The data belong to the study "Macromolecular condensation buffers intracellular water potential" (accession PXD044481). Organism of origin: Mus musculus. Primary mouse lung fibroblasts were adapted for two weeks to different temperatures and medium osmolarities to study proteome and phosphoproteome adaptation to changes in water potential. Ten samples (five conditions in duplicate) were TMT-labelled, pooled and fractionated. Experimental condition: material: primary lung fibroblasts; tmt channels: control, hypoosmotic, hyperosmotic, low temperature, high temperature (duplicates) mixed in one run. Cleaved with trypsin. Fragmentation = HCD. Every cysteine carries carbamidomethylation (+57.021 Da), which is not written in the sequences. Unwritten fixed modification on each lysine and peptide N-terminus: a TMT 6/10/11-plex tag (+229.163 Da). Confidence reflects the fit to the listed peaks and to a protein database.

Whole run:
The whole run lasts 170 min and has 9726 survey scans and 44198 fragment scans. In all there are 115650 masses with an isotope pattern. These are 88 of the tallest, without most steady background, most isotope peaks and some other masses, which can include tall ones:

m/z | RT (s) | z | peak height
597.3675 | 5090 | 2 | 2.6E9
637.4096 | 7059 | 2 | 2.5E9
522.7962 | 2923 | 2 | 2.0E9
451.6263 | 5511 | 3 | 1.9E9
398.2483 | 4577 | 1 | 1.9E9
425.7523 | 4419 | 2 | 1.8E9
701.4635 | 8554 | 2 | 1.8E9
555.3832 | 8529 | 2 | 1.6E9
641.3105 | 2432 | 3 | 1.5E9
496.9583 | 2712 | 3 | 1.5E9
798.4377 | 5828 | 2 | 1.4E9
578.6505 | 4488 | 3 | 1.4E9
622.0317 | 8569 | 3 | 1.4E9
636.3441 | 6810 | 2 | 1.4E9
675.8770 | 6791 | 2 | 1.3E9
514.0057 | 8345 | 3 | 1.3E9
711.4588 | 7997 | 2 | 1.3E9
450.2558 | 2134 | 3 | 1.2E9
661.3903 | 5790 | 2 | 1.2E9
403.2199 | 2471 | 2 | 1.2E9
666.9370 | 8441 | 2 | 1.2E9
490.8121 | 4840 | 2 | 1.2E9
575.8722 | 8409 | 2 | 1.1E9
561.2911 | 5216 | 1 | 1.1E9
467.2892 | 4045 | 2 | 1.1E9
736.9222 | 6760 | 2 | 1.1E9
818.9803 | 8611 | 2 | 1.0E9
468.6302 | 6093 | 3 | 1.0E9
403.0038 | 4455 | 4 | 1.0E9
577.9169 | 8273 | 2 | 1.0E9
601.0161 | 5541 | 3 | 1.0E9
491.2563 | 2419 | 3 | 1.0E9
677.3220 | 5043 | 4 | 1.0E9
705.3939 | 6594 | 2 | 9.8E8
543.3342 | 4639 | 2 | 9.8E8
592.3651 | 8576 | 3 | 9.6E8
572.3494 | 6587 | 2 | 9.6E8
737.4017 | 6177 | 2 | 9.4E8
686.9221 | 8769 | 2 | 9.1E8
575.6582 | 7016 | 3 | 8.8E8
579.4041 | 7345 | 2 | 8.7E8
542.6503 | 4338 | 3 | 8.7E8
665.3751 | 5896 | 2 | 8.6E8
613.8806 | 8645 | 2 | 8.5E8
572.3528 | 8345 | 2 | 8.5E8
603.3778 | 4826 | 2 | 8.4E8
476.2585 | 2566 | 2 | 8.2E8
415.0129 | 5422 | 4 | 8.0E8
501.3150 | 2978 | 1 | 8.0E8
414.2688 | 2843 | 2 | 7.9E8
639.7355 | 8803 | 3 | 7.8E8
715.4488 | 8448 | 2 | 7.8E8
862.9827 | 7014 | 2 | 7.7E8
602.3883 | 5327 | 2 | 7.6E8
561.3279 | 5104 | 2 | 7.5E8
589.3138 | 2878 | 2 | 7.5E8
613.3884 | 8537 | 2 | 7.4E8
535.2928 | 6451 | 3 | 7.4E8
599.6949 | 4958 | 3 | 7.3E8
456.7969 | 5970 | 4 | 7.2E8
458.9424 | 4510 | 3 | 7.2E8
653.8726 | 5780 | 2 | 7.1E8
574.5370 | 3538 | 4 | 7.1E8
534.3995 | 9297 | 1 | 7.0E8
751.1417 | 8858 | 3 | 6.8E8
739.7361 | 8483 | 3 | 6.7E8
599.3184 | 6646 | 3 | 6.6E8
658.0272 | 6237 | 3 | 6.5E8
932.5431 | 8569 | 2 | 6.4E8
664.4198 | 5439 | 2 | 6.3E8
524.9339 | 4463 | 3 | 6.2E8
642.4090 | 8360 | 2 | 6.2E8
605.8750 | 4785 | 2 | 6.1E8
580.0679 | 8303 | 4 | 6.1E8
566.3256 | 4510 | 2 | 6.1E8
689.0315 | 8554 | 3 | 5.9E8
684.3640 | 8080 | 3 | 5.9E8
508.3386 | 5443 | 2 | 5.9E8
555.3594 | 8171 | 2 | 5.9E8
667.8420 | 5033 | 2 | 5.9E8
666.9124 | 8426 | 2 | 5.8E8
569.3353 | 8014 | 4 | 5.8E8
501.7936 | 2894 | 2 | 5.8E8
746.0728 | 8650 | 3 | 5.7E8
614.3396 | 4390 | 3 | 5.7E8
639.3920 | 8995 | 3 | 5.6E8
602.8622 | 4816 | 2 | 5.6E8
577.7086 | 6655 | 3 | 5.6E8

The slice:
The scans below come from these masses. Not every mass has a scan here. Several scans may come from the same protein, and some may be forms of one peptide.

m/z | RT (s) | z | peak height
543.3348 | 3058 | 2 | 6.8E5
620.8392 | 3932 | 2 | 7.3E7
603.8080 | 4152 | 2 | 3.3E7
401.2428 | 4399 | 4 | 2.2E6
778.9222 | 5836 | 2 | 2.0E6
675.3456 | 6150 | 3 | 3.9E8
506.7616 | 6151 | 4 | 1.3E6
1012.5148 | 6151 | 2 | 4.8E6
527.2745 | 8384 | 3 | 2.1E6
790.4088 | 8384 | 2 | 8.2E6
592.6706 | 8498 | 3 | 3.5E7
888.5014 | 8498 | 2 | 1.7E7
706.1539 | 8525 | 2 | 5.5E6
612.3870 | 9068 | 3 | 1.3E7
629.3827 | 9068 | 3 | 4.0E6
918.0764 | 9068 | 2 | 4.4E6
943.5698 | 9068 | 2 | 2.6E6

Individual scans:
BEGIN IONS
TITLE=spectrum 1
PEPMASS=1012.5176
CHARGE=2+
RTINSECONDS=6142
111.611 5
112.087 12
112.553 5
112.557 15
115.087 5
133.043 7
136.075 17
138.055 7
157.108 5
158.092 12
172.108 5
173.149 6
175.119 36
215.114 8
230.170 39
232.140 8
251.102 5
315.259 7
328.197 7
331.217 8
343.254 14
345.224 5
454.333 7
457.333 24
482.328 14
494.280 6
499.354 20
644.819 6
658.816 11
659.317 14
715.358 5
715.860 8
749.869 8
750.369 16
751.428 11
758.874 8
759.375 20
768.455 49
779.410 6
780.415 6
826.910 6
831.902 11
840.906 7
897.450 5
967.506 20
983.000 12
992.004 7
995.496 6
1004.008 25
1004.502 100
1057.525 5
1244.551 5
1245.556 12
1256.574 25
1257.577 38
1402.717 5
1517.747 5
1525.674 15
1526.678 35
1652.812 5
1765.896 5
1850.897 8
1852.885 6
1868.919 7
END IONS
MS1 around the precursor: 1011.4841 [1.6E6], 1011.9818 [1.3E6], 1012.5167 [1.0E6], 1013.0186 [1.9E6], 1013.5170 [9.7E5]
Sequence: LRPGDCEVCISYLGR (prob. 99%)
Peaks accounted for:
112.087 → imm R-NH3
133.043 → imm C(cam)
136.075 → imm Y
157.108 → y1-H2O
158.092 → y1-NH3
175.119 → y1
215.114 → y2-NH3
230.170 → intact tag
232.140 → y2
251.102 → int SY
315.259 → a1
328.197 → y3-NH3
343.254 → b1
345.224 → y3
482.328 → b2-NH3
499.354 → b2
658.816 → b9++
659.317 → b9++ isotope
715.358 → b10++
715.860 → b10++ isotope
749.869 → b11-H2O++
751.428 → b5-NH3
758.874 → b11++
768.455 → b5
967.506 → y8
1004.008 → precursor-NH3++
1057.525 → b7
1256.574 → y10
1257.577 → y10 isotope
1525.674 → y13

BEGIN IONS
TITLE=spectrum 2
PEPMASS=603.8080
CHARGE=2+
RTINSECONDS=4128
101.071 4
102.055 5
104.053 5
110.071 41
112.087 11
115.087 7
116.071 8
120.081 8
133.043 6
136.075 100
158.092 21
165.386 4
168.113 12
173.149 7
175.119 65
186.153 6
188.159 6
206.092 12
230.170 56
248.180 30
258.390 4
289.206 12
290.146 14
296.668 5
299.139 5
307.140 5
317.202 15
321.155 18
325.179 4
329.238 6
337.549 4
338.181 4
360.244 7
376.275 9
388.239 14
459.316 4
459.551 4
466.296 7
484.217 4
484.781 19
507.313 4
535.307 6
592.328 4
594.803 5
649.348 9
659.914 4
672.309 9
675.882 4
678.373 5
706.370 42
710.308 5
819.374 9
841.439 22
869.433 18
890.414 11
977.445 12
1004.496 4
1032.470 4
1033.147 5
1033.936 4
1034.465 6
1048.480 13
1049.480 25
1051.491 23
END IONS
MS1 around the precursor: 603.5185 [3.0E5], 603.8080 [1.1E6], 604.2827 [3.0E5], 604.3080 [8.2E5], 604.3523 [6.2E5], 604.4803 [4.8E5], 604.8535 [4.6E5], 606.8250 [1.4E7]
Sequence: SAFGGGYYR (prob. 99%)
Peaks accounted for:
112.087 → imm R-NH3
120.081 → imm F
136.075 → imm Y
158.092 → y1-NH3
175.119 → y1
230.170 → intact tag
289.206 → a1
317.202 → b1
321.155 → y2-NH3
338.181 → y2
360.244 → a2
388.239 → b2
484.217 → y3-NH3
507.313 → a3
535.307 → b3
592.328 → b4
594.803 → precursor-H2O++
649.348 → b5
672.309 → y6
678.373 → a6
706.370 → b6
819.374 → y7
841.439 → a7
869.433 → b7
890.414 → y8

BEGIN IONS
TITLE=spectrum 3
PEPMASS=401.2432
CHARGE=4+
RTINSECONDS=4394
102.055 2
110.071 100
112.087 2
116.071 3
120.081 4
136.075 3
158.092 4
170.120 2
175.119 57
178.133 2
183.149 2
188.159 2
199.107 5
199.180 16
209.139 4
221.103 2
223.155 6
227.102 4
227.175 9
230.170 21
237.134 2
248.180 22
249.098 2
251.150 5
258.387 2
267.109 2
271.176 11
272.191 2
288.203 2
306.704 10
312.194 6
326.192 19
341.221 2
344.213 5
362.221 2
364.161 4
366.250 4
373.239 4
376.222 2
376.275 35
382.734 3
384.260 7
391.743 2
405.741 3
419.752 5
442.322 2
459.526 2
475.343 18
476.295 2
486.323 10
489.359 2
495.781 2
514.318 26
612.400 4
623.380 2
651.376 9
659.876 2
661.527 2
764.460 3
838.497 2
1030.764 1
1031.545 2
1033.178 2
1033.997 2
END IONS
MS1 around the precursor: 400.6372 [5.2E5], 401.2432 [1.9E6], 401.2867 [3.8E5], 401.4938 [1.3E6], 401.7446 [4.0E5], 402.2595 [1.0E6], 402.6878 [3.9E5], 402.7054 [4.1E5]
Sequence: NGLHLPEHVK (prob. 99%)
Peaks accounted for:
102.055 → imm E
110.071 → imm H
199.107 → int PE-CO
209.139 → int HV-CO
223.155 → int LH-CO
227.102 → int PE
230.170 → intact tag
237.134 → int HV
249.098 → int EH-H2O
251.150 → int LH
267.109 → int EH
306.704 → y3++
326.192 → b4++
344.213 → b1
362.221 → y4-H2O++
364.161 → int PEH
373.239 → a2
376.275 → y1
382.734 → b5++
419.752 → y5++
475.343 → y2
476.295 → y6++
486.323 → a3
495.781 → b7++
514.318 → b3
612.400 → y3
623.380 → a4
651.376 → b4
764.460 → b5
838.497 → y5

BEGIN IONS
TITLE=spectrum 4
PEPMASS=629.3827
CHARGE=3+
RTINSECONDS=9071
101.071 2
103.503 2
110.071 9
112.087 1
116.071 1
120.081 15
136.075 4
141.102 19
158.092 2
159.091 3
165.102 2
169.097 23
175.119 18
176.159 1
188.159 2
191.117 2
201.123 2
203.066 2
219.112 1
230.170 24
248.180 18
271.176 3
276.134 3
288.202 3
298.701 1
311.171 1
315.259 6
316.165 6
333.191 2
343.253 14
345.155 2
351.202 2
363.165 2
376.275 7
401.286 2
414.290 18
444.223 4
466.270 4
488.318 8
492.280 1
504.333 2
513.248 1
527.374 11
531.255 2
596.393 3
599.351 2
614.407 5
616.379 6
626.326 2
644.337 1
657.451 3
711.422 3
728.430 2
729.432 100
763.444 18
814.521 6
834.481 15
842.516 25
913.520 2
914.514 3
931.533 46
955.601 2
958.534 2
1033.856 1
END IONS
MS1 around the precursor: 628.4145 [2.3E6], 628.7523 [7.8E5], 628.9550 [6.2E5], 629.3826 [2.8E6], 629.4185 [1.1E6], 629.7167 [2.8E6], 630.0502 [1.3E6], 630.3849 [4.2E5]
Sequence: IALSDLIPAFQSLLR (prob. 99%)
Peaks accounted for:
101.071 → imm Q
112.087 → imm R-NH3
120.081 → imm F
141.102 → int PA-CO
158.092 → y1-NH3
169.097 → int PA
175.119 → y1
191.117 → int AF-CO
201.123 → int LS
203.066 → int SD
219.112 → int AF
230.170 → intact tag
271.176 → y2-NH3
276.134 → int FQ
288.202 → y2
315.259 → a1
316.165 → int PAF
343.253 → b1
345.155 → int FQS-H2O
363.165 → int FQS
401.286 → y3
414.290 → b2
444.223 → int PAFQ
466.270 → y8++
488.318 → y4
527.374 → b3
531.255 → int PAFQS
596.393 → b4-H2O
599.351 → y5-NH3
614.407 → b4
616.379 → y5
644.337 → int PAFQSL
711.422 → b5-H2O
729.432 → b5
763.444 → y6
814.521 → a6
834.481 → y7
842.516 → b6
913.520 → y8-H2O
914.514 → y8-NH3
931.533 → y8
955.601 → b7

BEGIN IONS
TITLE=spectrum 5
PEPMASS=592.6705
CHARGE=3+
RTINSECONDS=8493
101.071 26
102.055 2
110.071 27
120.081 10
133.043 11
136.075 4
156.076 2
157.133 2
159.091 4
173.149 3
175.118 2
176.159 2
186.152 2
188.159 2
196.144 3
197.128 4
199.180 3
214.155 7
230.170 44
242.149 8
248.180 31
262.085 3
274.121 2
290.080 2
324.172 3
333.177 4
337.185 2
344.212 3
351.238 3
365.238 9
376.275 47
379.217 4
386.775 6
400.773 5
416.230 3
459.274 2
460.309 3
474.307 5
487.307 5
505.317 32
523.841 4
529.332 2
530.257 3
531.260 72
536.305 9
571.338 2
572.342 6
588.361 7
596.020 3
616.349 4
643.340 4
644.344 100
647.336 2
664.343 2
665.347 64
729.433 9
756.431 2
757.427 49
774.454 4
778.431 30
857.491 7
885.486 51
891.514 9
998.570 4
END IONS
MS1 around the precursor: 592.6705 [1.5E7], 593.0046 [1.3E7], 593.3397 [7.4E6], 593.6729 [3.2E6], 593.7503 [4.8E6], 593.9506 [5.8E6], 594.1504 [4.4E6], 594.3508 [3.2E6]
Sequence: GEDLIQILCEK (prob. 99%)
Peaks accounted for:
101.071 → imm Q
102.055 → imm E
133.043 → imm C(cam)
214.155 → int IQ-CO
230.170 → intact tag
242.149 → int IQ
262.085 → int CE-CO
274.121 → int LC
290.080 → int CE
324.172 → y3-H2O++
333.177 → y3++
376.275 → y1
416.230 → b2
487.307 → y2-H2O
505.317 → y2
531.260 → b3
616.349 → a4
644.344 → b4
647.336 → y3-H2O
665.347 → y3
729.433 → a5
757.427 → b5
778.431 → y4
857.491 → a6
885.486 → b6
891.514 → y5
998.570 → b7

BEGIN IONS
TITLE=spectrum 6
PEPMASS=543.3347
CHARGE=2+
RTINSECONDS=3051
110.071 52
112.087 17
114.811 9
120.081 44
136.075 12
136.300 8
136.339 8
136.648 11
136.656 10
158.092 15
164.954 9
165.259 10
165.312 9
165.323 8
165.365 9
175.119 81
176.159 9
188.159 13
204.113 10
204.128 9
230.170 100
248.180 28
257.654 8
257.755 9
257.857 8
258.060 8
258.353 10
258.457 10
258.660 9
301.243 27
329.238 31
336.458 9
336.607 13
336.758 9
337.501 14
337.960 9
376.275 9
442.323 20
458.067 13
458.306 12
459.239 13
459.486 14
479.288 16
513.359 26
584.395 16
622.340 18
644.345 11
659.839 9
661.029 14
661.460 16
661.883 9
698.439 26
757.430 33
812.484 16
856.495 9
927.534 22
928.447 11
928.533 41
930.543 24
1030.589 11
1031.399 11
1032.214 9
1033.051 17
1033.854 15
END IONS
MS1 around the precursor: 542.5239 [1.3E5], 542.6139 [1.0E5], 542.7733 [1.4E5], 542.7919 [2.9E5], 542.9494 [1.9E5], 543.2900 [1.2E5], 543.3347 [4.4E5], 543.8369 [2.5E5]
Sequence: VLAANNVR (prob. 99%)
Peaks accounted for:
112.087 → imm R-NH3
158.092 → y1-NH3
175.119 → y1
230.170 → intact tag
301.243 → a1
329.238 → b1
442.323 → b2
513.359 → b3
584.395 → b4
644.345 → y6
698.439 → b5
757.430 → y7
812.484 → b6

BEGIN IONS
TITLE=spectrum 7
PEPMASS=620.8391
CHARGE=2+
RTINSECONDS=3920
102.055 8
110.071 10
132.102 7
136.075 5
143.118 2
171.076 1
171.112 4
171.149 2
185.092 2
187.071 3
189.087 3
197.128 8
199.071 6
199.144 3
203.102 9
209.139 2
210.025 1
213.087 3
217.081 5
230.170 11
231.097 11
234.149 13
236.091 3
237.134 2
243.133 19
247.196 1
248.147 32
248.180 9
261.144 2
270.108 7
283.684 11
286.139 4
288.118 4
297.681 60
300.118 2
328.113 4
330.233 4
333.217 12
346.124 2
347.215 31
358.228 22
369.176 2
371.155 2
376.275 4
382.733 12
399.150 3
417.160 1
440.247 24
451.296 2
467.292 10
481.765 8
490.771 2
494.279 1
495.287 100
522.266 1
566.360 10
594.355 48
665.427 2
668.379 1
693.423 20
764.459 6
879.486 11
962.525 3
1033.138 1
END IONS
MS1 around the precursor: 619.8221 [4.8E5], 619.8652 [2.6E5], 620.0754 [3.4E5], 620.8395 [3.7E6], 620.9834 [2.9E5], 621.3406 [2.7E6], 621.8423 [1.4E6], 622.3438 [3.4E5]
Sequence: QHVVADTEL (prob. 99%)
Peaks accounted for:
102.055 → imm E
110.071 → imm H
132.102 → y1
143.118 → int VA-CO
171.112 → int VA
171.149 → int VV-CO
187.071 → int AD
189.087 → int DT-CO
199.071 → int DT-H2O
199.144 → int VV
203.102 → int TE-CO
209.139 → int HV-CO
213.087 → int TE-H2O
217.081 → int DT
230.170 → intact tag
231.097 → int TE
237.134 → int HV
243.133 → y2-H2O
261.144 → y2
270.108 → int ADT-H2O
286.139 → int VAD
288.118 → int ADT
328.113 → int DTE-H2O
330.233 → a1
346.124 → int DTE
347.215 → b4++
358.228 → b1
382.733 → b5++
417.160 → int ADTE
440.247 → b6++
467.292 → a2
481.765 → b7-H2O++
490.771 → b7++
495.287 → b2
566.360 → a3
594.355 → b3
665.427 → a4
693.423 → b4
764.459 → b5
879.486 → b6
962.525 → b7-H2O

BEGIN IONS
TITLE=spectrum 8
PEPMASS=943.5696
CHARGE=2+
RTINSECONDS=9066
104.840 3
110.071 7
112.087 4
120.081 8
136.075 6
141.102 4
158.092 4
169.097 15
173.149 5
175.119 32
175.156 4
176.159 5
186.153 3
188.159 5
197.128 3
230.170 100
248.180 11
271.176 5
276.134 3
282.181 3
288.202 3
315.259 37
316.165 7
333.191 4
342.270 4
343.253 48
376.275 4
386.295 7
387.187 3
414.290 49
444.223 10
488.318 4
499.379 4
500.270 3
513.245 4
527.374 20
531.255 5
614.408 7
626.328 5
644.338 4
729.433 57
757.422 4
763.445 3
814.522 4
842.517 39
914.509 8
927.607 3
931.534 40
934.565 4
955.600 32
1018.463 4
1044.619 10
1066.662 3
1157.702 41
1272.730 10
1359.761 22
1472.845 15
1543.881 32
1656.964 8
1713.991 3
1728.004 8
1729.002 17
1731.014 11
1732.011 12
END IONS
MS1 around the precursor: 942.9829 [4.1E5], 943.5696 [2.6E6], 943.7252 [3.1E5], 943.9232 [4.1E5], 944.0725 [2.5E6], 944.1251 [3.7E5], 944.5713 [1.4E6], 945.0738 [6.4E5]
The same neutral mass as scan 4, at another charge and at about the same time. The peaks in common include scan 4's b5, b6, b7, y1, y2, y4, y6 and y8.
Sequence: IALSDLIPAFQSLLR (prob. 99%)
Peaks accounted for:
112.087 → imm R-NH3
120.081 → imm F
141.102 → int PA-CO
158.092 → y1-NH3
169.097 → int PA
175.119 → y1
230.170 → intact tag
271.176 → y2-NH3
276.134 → int FQ
282.181 → int IPA
288.202 → y2
315.259 → a1
316.165 → int PAF
343.253 → b1
386.295 → a2
387.187 → int ALSD
414.290 → b2
444.223 → int PAFQ
488.318 → y4
499.379 → a3
527.374 → b3
531.255 → int PAFQS
614.408 → b4
644.338 → int PAFQSL
729.433 → b5
763.445 → y6
814.522 → a6
842.517 → b6
914.509 → y8-NH3
927.607 → a7
931.534 → y8
934.565 → precursor-H2O++
955.600 → b7
1044.619 → y9
1157.702 → y10
1272.730 → y11
1359.761 → y12
1472.845 → y13
1543.881 → y14

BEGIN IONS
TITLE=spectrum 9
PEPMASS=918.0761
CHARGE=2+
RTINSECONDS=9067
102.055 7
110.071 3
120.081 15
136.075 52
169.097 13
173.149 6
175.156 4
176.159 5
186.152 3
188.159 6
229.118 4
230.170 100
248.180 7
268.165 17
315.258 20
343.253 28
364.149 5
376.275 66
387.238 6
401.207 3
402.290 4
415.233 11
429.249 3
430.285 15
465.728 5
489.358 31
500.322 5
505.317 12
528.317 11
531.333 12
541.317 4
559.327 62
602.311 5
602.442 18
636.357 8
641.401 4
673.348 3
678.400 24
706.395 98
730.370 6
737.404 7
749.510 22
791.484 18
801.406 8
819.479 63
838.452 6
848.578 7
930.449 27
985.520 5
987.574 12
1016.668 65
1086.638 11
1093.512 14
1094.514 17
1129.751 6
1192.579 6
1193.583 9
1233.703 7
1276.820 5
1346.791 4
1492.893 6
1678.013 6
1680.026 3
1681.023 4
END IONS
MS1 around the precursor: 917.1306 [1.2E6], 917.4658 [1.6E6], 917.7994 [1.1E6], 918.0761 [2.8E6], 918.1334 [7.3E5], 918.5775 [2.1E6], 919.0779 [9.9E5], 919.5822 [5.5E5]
Sequence: LSEFIPAVFLLK (prob. 99%)
Peaks accounted for:
102.055 → imm E
120.081 → imm F
169.097 → int PA
230.170 → intact tag
268.165 → int PAV
315.258 → a1
343.253 → b1
364.149 → int SEF
376.275 → y1
402.290 → a2
415.233 → int PAVF
429.249 → int FIPA
430.285 → b2
489.358 → y2
500.322 → y7-NH3++
528.317 → int PAVFL
531.333 → a3
541.317 → b3-H2O
559.327 → b3
602.442 → y3
641.401 → int PAVFLL
678.400 → a4
706.395 → b4
749.510 → y4
791.484 → a5
819.479 → b5
848.578 → y5
987.574 → b7
1016.668 → y7
1086.638 → b8
1129.751 → y8
1233.703 → b9
1276.820 → y9
1346.791 → b10
1492.893 → y11

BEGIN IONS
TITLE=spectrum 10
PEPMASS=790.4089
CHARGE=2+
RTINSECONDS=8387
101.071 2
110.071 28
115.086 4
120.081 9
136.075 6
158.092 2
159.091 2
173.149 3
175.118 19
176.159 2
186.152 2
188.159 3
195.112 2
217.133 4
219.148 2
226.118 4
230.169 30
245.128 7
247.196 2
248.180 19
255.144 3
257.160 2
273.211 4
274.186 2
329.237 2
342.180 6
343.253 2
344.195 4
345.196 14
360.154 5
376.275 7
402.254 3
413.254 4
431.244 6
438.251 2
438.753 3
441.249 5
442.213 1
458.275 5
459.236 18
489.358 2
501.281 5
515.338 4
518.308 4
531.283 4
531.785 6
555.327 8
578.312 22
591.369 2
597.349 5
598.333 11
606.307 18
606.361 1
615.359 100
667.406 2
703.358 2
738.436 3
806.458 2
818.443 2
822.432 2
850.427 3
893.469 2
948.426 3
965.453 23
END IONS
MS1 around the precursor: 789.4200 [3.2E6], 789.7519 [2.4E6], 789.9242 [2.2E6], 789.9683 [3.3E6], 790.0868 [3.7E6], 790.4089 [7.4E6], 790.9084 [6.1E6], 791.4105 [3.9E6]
Sequence: DNFPFDPPFVR (prob. 99%)
Peaks accounted for:
120.081 → imm F
158.092 → y1-NH3
175.118 → y1
195.112 → int PP
217.133 → int FP-CO
230.169 → intact tag
245.128 → int FP
257.160 → y2-NH3
274.186 → y2
342.180 → int PPF
344.195 → int PFV
345.196 → b1
360.154 → int PFD
431.244 → a2
441.249 → int PPFV
442.213 → b2-NH3
459.236 → b2
501.281 → y4-NH3
518.308 → y4
578.312 → a3
598.333 → y5-NH3
606.307 → b3
615.359 → y5
703.358 → b4
822.432 → a5
850.427 → b5
948.426 → b6-NH3
965.453 → b6

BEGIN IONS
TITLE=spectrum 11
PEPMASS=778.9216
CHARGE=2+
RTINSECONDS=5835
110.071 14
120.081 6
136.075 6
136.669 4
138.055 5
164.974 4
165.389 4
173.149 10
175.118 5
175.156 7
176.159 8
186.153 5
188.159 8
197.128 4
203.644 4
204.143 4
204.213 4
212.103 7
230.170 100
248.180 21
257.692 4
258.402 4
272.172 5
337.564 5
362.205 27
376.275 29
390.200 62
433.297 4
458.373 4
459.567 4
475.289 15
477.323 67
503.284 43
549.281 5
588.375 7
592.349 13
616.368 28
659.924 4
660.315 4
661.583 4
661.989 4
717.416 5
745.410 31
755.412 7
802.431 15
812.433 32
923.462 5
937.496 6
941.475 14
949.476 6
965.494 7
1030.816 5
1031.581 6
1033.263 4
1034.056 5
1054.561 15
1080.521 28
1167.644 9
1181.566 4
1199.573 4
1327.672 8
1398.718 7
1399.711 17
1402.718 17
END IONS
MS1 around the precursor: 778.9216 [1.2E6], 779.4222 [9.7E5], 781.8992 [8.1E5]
Sequence: CLLEGYDTK (prob. 99%)
Peaks accounted for:
136.075 → imm Y
230.170 → intact tag
362.205 → a1
376.275 → y1
390.200 → b1
475.289 → a2
477.323 → y2
503.284 → b2
588.375 → a3
592.349 → y3
616.368 → b3
717.416 → a4
745.410 → b4
755.412 → y4
802.431 → b5
812.433 → y5
923.462 → y6-H2O
937.496 → a6
941.475 → y6
965.494 → b6
1054.561 → y7
1080.521 → b7
1167.644 → y8
1181.566 → b8

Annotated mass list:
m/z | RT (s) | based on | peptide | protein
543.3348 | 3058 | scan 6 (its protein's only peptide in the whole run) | VLAANNVR | Calhm2 (rests on one peptide)
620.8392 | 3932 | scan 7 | QHVVADTEL | Cd34
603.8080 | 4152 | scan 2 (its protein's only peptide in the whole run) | SAFGGGYYR | Dnajc19 (rests on one peptide)
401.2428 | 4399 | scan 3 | NGLHLPEHVK | Nln
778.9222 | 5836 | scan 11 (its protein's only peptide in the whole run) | CLLEGYDTK | Eeig1 (or a close relative) (rests on one peptide)
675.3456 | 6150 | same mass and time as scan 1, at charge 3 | LRPGDCEVCISYLGR | Manf
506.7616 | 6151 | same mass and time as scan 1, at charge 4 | LRPGDCEVCISYLGR | Manf
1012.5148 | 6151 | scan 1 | LRPGDCEVCISYLGR | Manf
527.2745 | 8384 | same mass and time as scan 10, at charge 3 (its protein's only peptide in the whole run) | DNFPFDPPFVR | Ube2q1 (or a close relative) (rests on one peptide)
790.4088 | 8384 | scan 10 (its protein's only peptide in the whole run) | DNFPFDPPFVR | Ube2q1 (or a close relative) (rests on one peptide)
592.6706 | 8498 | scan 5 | GEDLIQILCEK | Cd34
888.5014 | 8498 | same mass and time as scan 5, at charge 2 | GEDLIQILCEK | Cd34
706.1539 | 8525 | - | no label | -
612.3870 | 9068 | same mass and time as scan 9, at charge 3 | LSEFIPAVFLLK | Washc5
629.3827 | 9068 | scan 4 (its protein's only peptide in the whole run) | IALSDLIPAFQSLLR | Ppp2r1b (rests on one peptide)
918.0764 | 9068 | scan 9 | LSEFIPAVFLLK | Washc5
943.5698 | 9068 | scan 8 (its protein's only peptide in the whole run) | IALSDLIPAFQSLLR | Ppp2r1b (rests on one peptide)

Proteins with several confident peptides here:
- Scans 5 and 7: 2 peptides of Hematopoietic progenitor cell antigen CD34 (Cd34, Q64314). These scans cover residues 204-214 and 374-382 of its 382 residues.